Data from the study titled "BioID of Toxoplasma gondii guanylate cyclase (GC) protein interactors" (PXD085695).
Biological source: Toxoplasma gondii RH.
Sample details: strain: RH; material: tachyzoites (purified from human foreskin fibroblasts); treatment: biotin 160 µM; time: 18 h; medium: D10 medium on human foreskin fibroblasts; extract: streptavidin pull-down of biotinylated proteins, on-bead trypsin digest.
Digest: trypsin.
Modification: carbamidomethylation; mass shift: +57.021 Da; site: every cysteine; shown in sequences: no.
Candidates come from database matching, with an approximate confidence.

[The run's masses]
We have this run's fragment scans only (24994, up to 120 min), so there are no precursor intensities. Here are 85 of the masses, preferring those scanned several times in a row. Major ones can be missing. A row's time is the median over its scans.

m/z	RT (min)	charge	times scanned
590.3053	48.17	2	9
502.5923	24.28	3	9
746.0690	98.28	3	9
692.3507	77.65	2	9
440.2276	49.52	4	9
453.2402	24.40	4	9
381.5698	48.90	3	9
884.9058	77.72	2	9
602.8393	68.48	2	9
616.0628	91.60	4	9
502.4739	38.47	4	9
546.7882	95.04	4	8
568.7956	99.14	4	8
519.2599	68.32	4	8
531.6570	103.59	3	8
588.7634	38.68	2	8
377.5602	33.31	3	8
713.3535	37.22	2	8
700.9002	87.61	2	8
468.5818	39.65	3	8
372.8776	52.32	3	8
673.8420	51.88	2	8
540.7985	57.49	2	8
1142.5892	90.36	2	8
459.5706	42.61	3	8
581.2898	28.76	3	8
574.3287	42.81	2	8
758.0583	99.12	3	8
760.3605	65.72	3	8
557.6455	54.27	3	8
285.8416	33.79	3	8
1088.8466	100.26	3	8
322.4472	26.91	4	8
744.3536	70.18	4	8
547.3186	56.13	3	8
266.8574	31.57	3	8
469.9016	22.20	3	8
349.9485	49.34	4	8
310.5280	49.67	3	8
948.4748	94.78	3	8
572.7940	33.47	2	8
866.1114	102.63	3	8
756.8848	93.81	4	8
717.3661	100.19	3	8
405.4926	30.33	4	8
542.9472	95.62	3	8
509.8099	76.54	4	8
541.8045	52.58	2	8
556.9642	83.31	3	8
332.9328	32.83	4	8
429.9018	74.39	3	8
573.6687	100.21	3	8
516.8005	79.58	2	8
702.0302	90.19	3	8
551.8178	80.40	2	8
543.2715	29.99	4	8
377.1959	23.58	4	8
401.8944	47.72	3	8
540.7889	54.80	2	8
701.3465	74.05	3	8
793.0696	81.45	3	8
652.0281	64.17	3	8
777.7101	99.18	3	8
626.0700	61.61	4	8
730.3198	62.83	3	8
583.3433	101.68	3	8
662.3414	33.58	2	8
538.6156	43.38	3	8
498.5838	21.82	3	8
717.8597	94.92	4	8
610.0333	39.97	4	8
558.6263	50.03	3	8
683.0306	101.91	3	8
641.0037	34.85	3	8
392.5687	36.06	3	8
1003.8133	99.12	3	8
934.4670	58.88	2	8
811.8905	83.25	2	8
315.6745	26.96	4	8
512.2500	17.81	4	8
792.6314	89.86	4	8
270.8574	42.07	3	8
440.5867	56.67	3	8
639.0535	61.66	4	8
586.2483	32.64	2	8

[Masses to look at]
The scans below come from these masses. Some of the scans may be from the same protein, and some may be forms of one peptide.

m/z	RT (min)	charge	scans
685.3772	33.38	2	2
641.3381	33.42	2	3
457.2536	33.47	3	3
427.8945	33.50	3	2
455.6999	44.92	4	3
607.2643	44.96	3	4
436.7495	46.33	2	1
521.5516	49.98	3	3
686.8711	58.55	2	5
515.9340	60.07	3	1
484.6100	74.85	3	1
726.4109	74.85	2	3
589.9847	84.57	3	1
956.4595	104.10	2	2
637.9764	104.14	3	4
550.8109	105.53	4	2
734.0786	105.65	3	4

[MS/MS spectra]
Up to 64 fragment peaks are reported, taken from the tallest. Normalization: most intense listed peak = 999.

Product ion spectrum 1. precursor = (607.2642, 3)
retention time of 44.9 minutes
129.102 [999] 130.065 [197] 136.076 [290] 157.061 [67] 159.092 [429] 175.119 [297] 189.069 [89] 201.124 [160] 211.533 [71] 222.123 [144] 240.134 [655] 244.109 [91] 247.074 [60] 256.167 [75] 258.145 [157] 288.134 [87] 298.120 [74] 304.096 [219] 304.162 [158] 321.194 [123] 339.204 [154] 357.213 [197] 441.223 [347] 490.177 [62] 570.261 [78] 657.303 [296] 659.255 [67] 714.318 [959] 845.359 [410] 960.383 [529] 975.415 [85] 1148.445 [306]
Plausible peptides:
1. EKVEWGMDMGSEHER (confidence 0.99)
Source protein: asparagine--tRNA ligase (TGRH88_080960, A0A7J6K728)
Matched peaks: 714.318 y6, 240.134 b2-H2O, 960.383 y8, 159.092 immonium W, 845.359 y7, 441.223 y3, 1148.445 y10, 175.119 y1, 304.096 internal GMD, 357.213 b3, 304.162 y2, 258.145 b2, 339.204 b3-H2O, 244.109 internal WG, 189.069 internal GM, 570.261 y4, 659.255 y11-NH3++, 490.177 internal WGMD, 247.074 internal MD

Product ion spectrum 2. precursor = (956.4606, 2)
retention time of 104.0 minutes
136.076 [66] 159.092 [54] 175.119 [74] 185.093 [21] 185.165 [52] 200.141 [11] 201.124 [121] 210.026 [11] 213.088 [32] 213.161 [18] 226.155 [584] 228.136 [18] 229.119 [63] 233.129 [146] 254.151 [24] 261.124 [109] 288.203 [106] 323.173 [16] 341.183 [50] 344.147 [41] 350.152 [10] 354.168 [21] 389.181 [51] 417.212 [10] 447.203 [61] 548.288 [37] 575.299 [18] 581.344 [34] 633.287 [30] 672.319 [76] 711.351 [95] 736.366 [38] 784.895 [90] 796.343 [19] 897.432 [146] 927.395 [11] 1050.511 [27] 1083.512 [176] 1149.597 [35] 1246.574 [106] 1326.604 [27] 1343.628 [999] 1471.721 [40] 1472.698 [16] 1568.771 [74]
Plausible peptides:
1. DLDPKPYWWYMELR (confidence 0.99)
Source protein: asparagine--tRNA ligase (TGRH88_080960, A0A7J6K728)
Matched peaks: 1343.628 y9, 226.155 internal PK, 1083.512 y7, 233.129 internal PY-CO, 897.432 y6, 201.124 a2, 261.124 internal PY, 288.203 y2, 1246.574 y8, 711.351 y5, 784.895 y11++, 672.319 y9++, 175.119 y1, 1568.771 y11, 136.076 immonium Y, 229.119 b2, 447.203 internal PYW, 159.092 immonium W, 341.183 internal DPK, 344.147 b3, 1471.721 y10, 736.366 y10++, 548.288 y4, 213.088 internal DP, 633.287 internal PYWW, 1326.604 y9-NH3, 185.093 internal DP-CO, 796.343 internal PYWWY, 575.299 internal KPYW, 350.152 internal YW

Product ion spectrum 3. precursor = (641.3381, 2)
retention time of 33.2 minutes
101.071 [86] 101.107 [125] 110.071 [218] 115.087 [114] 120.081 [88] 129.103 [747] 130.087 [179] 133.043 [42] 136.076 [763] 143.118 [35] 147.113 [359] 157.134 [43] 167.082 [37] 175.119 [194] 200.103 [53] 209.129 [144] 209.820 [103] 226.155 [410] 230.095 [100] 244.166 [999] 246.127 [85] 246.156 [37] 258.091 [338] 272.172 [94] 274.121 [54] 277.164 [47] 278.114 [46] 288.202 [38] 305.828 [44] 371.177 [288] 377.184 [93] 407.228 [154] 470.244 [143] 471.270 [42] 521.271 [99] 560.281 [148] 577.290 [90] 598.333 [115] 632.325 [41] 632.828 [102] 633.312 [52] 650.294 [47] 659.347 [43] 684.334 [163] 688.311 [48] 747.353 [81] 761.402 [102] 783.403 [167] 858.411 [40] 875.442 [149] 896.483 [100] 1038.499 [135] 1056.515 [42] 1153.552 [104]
Plausible peptides:
1. KPCIVYNYPK (confidence 0.99)
Source protein: asparagine--tRNA ligase (TGRH88_080960, A0A7J6K728)
Matched peaks: 244.166 y2, 136.076 immonium Y, 129.103 y1-H2O, 226.155 b2, 147.113 y1, 258.091 internal PC, 371.177 internal PCI, 130.087 y1-NH3, 783.403 y6, 684.334 y5, 407.228 y3, 875.442 b7, 209.129 b2-NH3, 470.244 internal PCIV, 1038.499 b8, 101.107 a1, 598.333 b5, 1153.552 y9, 632.828 p-NH3++, 761.402 b6, 230.095 internal PC-CO, 896.483 y7, 521.271 y4, 377.184 internal VYN, 577.290 y9++, 246.127 internal CI-CO, 747.353 internal PCIVYN, 274.121 internal CI, 278.114 internal YN, 133.043 immonium C(cam), 1056.515 y8, 632.325 p-H2O++, 858.411 b7-NH3

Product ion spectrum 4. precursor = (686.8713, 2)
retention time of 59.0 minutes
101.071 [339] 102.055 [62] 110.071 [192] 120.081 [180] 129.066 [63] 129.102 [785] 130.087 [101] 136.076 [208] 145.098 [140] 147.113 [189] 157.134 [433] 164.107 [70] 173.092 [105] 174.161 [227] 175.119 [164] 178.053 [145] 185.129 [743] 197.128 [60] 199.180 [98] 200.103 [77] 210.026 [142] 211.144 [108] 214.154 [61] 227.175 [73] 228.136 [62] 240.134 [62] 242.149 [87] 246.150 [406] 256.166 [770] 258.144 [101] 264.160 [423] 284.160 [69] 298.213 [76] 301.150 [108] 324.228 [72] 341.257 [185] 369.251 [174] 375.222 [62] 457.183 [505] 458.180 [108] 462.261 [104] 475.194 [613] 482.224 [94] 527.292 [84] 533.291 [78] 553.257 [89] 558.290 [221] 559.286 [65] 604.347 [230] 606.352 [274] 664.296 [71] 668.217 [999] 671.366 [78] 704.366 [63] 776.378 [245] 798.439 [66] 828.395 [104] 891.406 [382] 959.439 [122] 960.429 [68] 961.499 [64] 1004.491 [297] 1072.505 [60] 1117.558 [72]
Plausible peptides:
1. LAALLDGGEASVEK (confidence 0.99)
Source protein: asparagine--tRNA ligase (TGRH88_080960, A0A7J6K728)
Matched peaks: 129.102 y1-H2O, 256.166 b3, 185.129 b2, 157.134 a2, 891.406 y9, 1004.491 y10, 776.378 y8, 147.113 y1, 341.257 a4, 369.251 b4, 462.261 y4, 130.087 y1-NH3, 258.144 y2-H2O, 533.291 y5, 298.213 internal ALL, 1117.558 y11, 559.286 y11++, 102.055 immonium E, 375.222 y3

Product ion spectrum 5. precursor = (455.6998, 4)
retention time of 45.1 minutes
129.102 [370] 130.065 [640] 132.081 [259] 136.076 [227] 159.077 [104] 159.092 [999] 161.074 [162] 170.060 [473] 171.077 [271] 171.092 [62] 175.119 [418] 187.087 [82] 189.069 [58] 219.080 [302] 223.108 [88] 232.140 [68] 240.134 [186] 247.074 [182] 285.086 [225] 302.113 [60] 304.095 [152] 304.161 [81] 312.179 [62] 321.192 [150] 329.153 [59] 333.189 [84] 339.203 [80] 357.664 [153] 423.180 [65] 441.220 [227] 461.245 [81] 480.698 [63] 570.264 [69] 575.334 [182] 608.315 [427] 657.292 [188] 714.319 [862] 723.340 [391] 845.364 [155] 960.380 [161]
The same neutral mass as scan 1, in a different charge state and at about the same time. Shared peaks include scan 1's y1, y2, y3, y4, y6, y7 and y8.
Plausible peptides:
1. EKVEWGMDMGSEHER (confidence 0.99)
Source protein: asparagine--tRNA ligase (TGRH88_080960, A0A7J6K728)
Matched peaks: 159.092 immonium W, 714.319 y6, 175.119 y1, 219.080 internal MD-CO, 441.220 y3, 657.292 y5, 240.134 b2-H2O, 247.074 internal MD, 161.074 internal GM-CO, 960.380 y8, 845.364 y7, 357.664 y6++, 304.095 internal GMD, 304.161 y2, 339.203 b3-H2O, 570.264 y4, 423.180 y7++, 480.698 y8++, 329.153 y5++, 189.069 internal GM

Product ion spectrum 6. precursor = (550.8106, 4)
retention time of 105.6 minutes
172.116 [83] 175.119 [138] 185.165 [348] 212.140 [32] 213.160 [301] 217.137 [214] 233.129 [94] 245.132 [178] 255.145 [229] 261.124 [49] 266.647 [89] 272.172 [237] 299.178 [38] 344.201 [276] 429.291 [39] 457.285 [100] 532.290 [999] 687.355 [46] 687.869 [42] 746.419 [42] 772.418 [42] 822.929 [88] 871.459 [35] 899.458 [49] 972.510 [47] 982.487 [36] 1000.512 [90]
Plausible peptides:
1. LVMLVTGIENIRDTIPYPR (confidence 0.99)
Source protein: asparagine--tRNA ligase (TGRH88_080960, A0A7J6K728)
Matched peaks: 532.290 y4, 185.165 a2, 213.160 b2, 344.201 b3, 272.172 y2, 255.145 y2-NH3, 217.137 internal ML-CO, 245.132 internal ML, 175.119 y1, 457.285 b4, 233.129 internal PY-CO, 1000.512 y8-NH3, 266.647 y4++, 822.929 y14++, 261.124 internal PY, 687.355 y11++, 772.418 y13++, 746.419 y6, 429.291 a4

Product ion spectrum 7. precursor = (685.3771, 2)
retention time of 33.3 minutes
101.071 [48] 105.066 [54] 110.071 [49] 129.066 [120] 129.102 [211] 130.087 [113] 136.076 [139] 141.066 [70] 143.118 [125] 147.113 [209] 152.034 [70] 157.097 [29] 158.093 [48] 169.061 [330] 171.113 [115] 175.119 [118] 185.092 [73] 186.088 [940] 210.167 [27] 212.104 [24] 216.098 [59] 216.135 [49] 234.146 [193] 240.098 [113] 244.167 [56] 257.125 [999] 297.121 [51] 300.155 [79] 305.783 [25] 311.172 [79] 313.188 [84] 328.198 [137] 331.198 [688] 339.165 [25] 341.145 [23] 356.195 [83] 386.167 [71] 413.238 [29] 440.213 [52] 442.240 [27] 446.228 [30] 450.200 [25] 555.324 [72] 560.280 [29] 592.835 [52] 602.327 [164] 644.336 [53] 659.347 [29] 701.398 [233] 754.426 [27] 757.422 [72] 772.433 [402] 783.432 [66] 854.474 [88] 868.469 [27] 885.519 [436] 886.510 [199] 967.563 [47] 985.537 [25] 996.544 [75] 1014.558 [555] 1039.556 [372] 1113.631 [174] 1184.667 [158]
Plausible peptides:
1. GQAVELAVRDPSK (confidence 0.99)
Source protein: asparagine--tRNA ligase (TGRH88_080960, A0A7J6K728)
Matched peaks: 257.125 b3, 186.088 b2, 331.198 y3, 1014.558 y9, 885.519 y8, 772.433 y7, 1039.556 b10, 169.061 b2-NH3, 701.398 y6, 129.102 y1-H2O, 147.113 y1, 234.146 y2, 1113.631 y10, 602.327 y5, 1184.667 y11, 328.198 a4, 143.118 internal AV-CO, 171.113 internal AV, 240.098 b3-NH3, 130.087 y1-NH3, 313.188 y3-H2O, 356.195 b4, 300.155 internal AVE, 996.544 y9-H2O, 185.092 internal PS, 592.835 y11++, 216.135 y2-H2O, 101.071 immonium Q, 158.093 a2, 446.228 y4, 413.238 internal AVEL, 157.097 internal PS-CO, 442.240 internal AVRD, 754.426 y7-H2O, 339.165 b4-NH3

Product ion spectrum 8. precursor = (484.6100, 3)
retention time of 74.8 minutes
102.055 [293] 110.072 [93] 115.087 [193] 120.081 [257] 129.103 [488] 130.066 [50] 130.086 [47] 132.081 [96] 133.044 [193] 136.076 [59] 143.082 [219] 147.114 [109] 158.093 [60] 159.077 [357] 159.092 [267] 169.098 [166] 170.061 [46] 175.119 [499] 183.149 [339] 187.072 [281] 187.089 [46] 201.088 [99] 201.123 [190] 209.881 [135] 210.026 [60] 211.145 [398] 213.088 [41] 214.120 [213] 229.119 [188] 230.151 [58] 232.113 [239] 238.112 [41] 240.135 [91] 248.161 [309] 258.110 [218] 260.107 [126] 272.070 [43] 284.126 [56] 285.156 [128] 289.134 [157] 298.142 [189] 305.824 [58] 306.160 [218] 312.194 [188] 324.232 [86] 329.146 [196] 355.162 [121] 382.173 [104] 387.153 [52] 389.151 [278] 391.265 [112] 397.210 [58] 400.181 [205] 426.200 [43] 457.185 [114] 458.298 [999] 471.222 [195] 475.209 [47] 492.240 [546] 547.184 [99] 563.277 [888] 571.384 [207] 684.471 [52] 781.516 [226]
Plausible peptides:
1. DAAAAAAEPLIPLTK (confidence 0.99)
Source protein: asparagine--tRNA ligase (TGRH88_080960, A0A7J6K728)
Matched peaks: 458.298 y4, 129.103 y1-H2O, 159.077 a2, 248.161 y2, 102.055 immonium E, 187.072 b2, 781.516 y7, 258.110 b3, 214.120 internal AAA, 571.384 y5, 400.181 b5, 329.146 b4, 471.222 b6, 298.142 internal AEP, 312.194 internal PLT, 285.156 internal AAAA, 391.265 y7++, 147.114 y1, 382.173 b5-H2O, 324.232 internal PLI, 230.151 y2-H2O, 684.471 y6, 130.086 y1-NH3

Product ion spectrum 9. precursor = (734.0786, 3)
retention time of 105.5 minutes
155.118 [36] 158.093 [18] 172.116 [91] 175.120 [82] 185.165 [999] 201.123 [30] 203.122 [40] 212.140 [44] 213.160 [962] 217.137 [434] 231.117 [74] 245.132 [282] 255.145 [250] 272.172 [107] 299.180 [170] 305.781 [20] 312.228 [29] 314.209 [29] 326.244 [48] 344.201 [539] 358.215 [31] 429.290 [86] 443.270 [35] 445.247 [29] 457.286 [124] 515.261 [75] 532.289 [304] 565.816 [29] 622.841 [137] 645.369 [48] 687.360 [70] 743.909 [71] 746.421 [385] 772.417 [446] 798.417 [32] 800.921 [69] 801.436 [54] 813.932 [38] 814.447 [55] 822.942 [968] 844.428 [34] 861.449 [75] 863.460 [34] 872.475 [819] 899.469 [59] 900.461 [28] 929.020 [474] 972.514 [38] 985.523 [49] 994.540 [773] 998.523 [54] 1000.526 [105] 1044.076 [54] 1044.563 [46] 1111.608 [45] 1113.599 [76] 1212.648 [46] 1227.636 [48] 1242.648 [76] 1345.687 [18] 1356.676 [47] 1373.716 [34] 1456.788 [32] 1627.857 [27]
The same neutral mass as scan 6, in a different charge state and at about the same time. Shared peaks include scan 6's b4, y1, y2, y4, y6, y11++, y13++ and y14++.
Plausible peptides:
1. LVMLVTGIENIRDTIPYPR (confidence 0.99)
Source protein: asparagine--tRNA ligase (TGRH88_080960, A0A7J6K728)
Matched peaks: 185.165 a2, 822.942 y14++, 213.160 b2, 872.475 y15++, 994.540 y17++, 344.201 b3, 929.020 y16++, 772.417 y13++, 217.137 internal ML-CO, 746.421 y6, 532.289 y4, 245.132 internal ML, 255.145 y2-NH3, 622.841 y10++, 457.286 b4, 272.172 y2, 1000.526 y8-NH3, 429.290 a4, 175.120 y1, 1113.599 y9-NH3, 861.449 y7, 515.261 y4-NH3, 231.117 internal VM, 743.909 y12++, 687.360 y11++, 1044.076 y18++, 985.523 y17-H2O++, 645.369 y5, 203.122 internal VM-CO, 813.932 y14-H2O++, 443.270 internal VMLV, 1373.716 y11, 844.428 y7-NH3, 201.123 internal VT, 565.816 y9++, 445.247 internal MLVT, 314.209 internal LVT, 1627.857 y14-NH3, 158.093 y1-NH3

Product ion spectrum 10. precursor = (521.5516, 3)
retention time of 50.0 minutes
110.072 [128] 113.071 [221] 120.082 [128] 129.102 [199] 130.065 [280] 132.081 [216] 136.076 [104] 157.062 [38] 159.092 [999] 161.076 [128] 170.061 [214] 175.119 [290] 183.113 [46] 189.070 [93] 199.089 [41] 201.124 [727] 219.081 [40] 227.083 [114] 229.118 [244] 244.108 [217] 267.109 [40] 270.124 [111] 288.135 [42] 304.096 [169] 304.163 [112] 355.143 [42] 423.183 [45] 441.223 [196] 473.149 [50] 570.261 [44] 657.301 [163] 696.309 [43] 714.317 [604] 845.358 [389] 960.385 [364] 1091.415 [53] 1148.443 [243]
Compared with scan 5, this peptide measures about 257.14 Da lighter. The peaks in common include scan 5's y2, y3, y4, y5, y6, y7, y7++ and y8.
Plausible peptides:
1. VEWGMDMGSEHER (confidence 0.99)
Source protein: asparagine--tRNA ligase (TGRH88_080960, A0A7J6K728)
Matched peaks: 159.092 immonium W, 201.124 a2, 714.317 y6, 845.358 y7, 960.385 y8, 175.119 y1, 229.118 b2, 1148.443 y10, 244.108 internal WG, 441.223 y3, 304.096 internal GMD, 657.301 y5, 161.076 internal GM-CO, 110.072 immonium H, 304.163 y2, 189.070 internal GM, 1091.415 y9, 423.183 y7++, 570.261 y4, 696.309 y6-H2O, 267.109 internal EH

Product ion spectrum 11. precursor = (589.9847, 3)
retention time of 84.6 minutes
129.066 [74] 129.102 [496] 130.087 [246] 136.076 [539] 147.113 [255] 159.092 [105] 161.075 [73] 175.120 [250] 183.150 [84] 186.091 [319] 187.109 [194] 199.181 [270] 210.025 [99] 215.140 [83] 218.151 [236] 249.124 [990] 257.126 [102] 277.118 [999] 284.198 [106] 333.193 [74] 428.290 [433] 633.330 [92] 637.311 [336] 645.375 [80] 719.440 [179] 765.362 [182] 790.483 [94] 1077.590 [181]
Plausible peptides:
1. FEILGMTDAAKYPLAK (confidence 0.99)
Source protein: asparagine--tRNA ligase (TGRH88_080960, A0A7J6K728)
Matched peaks: 277.118 b2, 249.124 a2, 136.076 immonium Y, 129.102 y1-H2O, 428.290 y4, 147.113 y1, 130.087 y1-NH3, 218.151 y2, 1077.590 y10, 719.440 y6, 284.198 internal ILG, 790.483 y7, 633.330 y12++

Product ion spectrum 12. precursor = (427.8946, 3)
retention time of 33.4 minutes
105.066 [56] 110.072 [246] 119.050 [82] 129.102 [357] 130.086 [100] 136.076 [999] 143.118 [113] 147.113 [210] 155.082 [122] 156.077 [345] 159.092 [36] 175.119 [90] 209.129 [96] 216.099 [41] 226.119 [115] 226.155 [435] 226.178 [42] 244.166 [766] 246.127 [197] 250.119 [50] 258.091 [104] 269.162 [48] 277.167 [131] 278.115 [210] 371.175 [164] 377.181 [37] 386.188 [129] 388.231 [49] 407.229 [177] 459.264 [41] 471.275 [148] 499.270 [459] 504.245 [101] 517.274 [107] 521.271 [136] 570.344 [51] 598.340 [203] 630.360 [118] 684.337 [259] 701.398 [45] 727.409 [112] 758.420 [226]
Same neutral mass as scan 3, in a different charge state and at about the same time. Recurring here: that scan's b2, b5, y1, y2, y3, y4 and y5.
Plausible peptides:
1. KPCIVYNYPK (confidence 0.99)
Source protein: asparagine--tRNA ligase (TGRH88_080960, A0A7J6K728)
Matched peaks: 136.076 immonium Y, 244.166 y2, 499.270 b4, 226.155 b2, 129.102 y1-H2O, 684.337 y5, 147.113 y1, 278.115 internal YN, 598.340 b5, 407.229 y3, 371.175 internal PCI, 471.275 a4, 521.271 y4, 386.188 b3, 258.091 internal PC, 504.245 y4-NH3, 130.086 y1-NH3, 209.129 b2-NH3, 105.066 b2-NH3++, 570.344 a5, 250.119 internal YN-CO, 377.181 internal VYN

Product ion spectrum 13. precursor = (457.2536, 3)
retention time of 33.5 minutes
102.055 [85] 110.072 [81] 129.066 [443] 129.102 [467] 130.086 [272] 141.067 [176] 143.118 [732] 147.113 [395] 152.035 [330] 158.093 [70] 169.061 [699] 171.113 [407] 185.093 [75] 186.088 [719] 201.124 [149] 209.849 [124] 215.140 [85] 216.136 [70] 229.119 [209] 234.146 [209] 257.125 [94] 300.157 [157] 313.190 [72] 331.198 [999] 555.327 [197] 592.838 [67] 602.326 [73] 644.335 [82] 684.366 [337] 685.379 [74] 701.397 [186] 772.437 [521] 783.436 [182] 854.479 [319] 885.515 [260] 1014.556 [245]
Same neutral mass as scan 7, in a different charge state and at about the same time. Recurring here: that scan's y2, y3, y5, y6, y7, y8, y9 and y11++.
Plausible peptides:
1. GQAVELAVRDPSK (confidence 0.99)
Source protein: asparagine--tRNA ligase (TGRH88_080960, A0A7J6K728)
Matched peaks: 331.198 y3, 143.118 internal AV-CO, 186.088 b2, 169.061 b2-NH3, 772.437 y7, 129.102 y1-H2O, 171.113 internal AV, 147.113 y1, 684.366 y6-NH3, 130.086 y1-NH3, 885.515 y8, 1014.556 y9, 234.146 y2, 229.119 internal VE, 701.397 y6, 300.157 internal AVE, 201.124 internal VE-CO, 257.125 b3, 102.055 immonium E, 185.093 internal PS, 685.379 p++, 602.326 y5, 313.190 y3-H2O, 158.093 a2, 216.136 y2-H2O, 592.838 y11++

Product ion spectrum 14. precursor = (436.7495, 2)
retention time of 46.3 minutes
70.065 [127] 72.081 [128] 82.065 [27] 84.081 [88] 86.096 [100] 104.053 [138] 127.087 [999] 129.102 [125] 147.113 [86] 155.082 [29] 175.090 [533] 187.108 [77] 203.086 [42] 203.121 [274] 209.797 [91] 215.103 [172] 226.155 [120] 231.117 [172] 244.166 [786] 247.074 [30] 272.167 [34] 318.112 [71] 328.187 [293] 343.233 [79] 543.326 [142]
Plausible peptides:
1. AMDVLVPK (confidence 0.99)
Source protein: asparagine--tRNA ligase (TGRH88_080960, A0A7J6K728)
Matched peaks: 244.166 y2, 175.090 a2, 328.187 internal DVL, 215.103 internal DV, 104.053 immonium M, 72.081 immonium V, 70.065 immonium P, 129.102 y1-H2O, 226.155 y2-H2O, 86.096 immonium L/I, 84.081 immonium K-NH3, 147.113 y1, 343.233 y3, 187.108 internal DV-CO, 318.112 b3, 203.086 b2, 247.074 internal MD

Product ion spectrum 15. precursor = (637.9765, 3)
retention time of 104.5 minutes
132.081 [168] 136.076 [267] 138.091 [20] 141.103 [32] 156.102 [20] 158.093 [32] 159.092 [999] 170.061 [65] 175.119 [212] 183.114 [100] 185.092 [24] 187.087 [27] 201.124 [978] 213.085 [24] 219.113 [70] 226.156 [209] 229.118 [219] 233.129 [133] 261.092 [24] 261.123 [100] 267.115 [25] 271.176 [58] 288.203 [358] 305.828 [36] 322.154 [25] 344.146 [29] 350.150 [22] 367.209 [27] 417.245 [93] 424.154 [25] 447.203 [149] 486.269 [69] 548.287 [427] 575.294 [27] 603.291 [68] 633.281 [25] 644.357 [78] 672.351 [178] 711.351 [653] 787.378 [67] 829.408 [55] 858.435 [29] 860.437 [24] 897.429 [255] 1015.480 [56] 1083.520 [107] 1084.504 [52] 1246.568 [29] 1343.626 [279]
Same neutral mass as scan 2, at another charge and at about the same time. Recurring here: scan 2's b3, y1, y2, y4, y5, y6, y8 and y9.
Plausible peptides:
1. DLDPKPYWWYMELR (confidence 0.99)
Source protein: asparagine--tRNA ligase (TGRH88_080960, A0A7J6K728)
Matched peaks: 159.092 immonium W, 201.124 a2, 711.351 y5, 548.287 y4, 288.203 y2, 1343.626 y9, 136.076 immonium Y, 897.429 y6, 229.118 b2, 175.119 y1, 226.156 internal PK, 672.351 internal PKPYW, 447.203 internal PYW, 233.129 internal PY-CO, 261.123 internal PY, 417.245 y3, 486.269 internal PKPY, 271.176 y2-NH3, 1015.480 b8, 829.408 b7, 158.093 y1-NH3, 1246.568 y8, 344.146 b3, 858.435 internal PKPYWW, 575.294 internal KPYW, 424.154 internal YME, 322.154 internal YW-CO, 633.281 internal PYWW, 185.092 internal DP-CO, 213.085 internal DP, 261.092 internal ME, 350.150 internal YW

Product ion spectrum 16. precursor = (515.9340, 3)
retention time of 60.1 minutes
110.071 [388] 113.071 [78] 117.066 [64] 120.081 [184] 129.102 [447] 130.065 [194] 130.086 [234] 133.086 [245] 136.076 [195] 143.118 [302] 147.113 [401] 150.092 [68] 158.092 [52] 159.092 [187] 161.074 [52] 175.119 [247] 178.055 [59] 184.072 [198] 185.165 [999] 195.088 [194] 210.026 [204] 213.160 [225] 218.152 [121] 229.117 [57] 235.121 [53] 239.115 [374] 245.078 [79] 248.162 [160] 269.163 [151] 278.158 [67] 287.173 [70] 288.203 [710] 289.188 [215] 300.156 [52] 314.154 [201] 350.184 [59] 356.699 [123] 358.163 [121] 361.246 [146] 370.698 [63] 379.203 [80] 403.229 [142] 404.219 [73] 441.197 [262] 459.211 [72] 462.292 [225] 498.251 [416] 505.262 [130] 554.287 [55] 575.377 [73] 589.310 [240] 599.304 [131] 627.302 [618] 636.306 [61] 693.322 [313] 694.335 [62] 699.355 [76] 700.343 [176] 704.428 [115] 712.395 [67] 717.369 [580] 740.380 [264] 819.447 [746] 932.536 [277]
Plausible peptides:
1. GHRFEILGMTDAAK (confidence 0.99)
Source protein: asparagine--tRNA ligase (TGRH88_080960, A0A7J6K728)
Matched peaks: 627.302 b5, 129.102 y1-H2O, 498.251 b4, 147.113 y1, 110.071 immonium H, 693.322 y7, 740.380 b6, 589.310 y11-H2O++, 130.086 y1-NH3, 289.188 y3, 314.154 b5++, 195.088 b2, 120.081 immonium F, 700.343 b13++, 599.304 a5, 505.262 y5, 218.152 y2, 404.219 y4, 712.395 a6, 370.698 b6++, 636.306 y6

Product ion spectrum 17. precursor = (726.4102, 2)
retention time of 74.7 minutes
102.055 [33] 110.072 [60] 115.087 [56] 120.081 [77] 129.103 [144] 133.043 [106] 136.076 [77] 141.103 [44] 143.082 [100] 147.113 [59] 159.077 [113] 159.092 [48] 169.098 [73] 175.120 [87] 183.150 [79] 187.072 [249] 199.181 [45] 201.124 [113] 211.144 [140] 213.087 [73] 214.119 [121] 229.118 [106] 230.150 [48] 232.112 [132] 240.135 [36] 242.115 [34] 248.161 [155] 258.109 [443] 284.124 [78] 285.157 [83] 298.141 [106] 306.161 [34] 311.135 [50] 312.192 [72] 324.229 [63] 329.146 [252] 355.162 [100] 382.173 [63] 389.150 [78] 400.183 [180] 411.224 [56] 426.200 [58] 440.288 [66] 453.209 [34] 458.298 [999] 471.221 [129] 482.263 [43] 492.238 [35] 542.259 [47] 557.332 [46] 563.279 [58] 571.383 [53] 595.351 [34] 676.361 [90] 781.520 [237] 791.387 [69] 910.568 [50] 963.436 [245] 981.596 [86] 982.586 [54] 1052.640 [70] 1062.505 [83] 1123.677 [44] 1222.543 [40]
The same neutral mass as scan 8, in a different charge state and at about the same time. Recurring here: scan 8's b4, b5, b6, y1, y2, y4, y5 and y7.
Plausible peptides:
1. DAAAAAAEPLIPLTK (confidence 0.99)
Source protein: asparagine--tRNA ligase (TGRH88_080960, A0A7J6K728)
Matched peaks: 458.298 y4, 258.109 b3, 329.146 b4, 187.072 b2, 781.520 y7, 400.183 b5, 248.161 y2, 129.103 y1-H2O, 211.144 internal PL, 471.221 b6, 214.119 internal AAA, 159.077 a2, 298.141 internal AEP, 143.082 internal AA, 981.596 y9, 285.157 internal AAAA, 183.150 internal PL-CO, 312.192 internal PLT, 1052.640 y10, 440.288 y4-H2O, 324.229 internal PLI, 382.173 b5-H2O, 147.113 y1, 411.224 internal AEPL, 115.087 internal AA-CO, 571.383 y5, 910.568 y8, 311.135 b4-H2O, 230.150 y2-H2O, 542.259 b7, 1123.677 y11, 453.209 b6-H2O, 102.055 immonium E

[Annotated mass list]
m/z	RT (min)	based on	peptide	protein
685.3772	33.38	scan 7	GQAVELAVRDPSK	asparagine--tRNA ligase (A0A7J6K728)
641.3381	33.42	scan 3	KPCIVYNYPK	asparagine--tRNA ligase (A0A7J6K728)
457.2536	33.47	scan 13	GQAVELAVRDPSK	asparagine--tRNA ligase (A0A7J6K728)
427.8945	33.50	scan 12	KPCIVYNYPK	asparagine--tRNA ligase (A0A7J6K728)
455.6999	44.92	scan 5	EKVEWGMDMGSEHER	asparagine--tRNA ligase (A0A7J6K728)
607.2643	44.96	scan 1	EKVEWGMDMGSEHER	asparagine--tRNA ligase (A0A7J6K728)
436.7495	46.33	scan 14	AMDVLVPK	asparagine--tRNA ligase (A0A7J6K728)
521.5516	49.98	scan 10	VEWGMDMGSEHER	asparagine--tRNA ligase (A0A7J6K728)
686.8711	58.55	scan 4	LAALLDGGEASVEK	asparagine--tRNA ligase (A0A7J6K728)
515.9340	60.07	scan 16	GHRFEILGMTDAAK	asparagine--tRNA ligase (A0A7J6K728)
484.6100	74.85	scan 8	DAAAAAAEPLIPLTK	asparagine--tRNA ligase (A0A7J6K728)
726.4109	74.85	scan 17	DAAAAAAEPLIPLTK	asparagine--tRNA ligase (A0A7J6K728)
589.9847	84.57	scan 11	FEILGMTDAAKYPLAK	asparagine--tRNA ligase (A0A7J6K728)
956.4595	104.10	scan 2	DLDPKPYWWYMELR	asparagine--tRNA ligase (A0A7J6K728)
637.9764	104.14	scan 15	DLDPKPYWWYMELR	asparagine--tRNA ligase (A0A7J6K728)
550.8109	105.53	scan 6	LVMLVTGIENIRDTIPYPR	asparagine--tRNA ligase (A0A7J6K728)
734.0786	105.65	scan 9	LVMLVTGIENIRDTIPYPR	asparagine--tRNA ligase (A0A7J6K728)

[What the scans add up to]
- Scans 1, 2, 3, 4, 5, 6, 7, 8, 9, 10, 11, 12, 13, 14, 15, 16 and 17: 11 peptides of asparagine--tRNA ligase (TGRH88_080960, A0A7J6K728). These scans cover residues 173-186, 262-293, 384-398, 539-553, 562-571, 589-596, 621-634 and 651-669 of its 676 residues.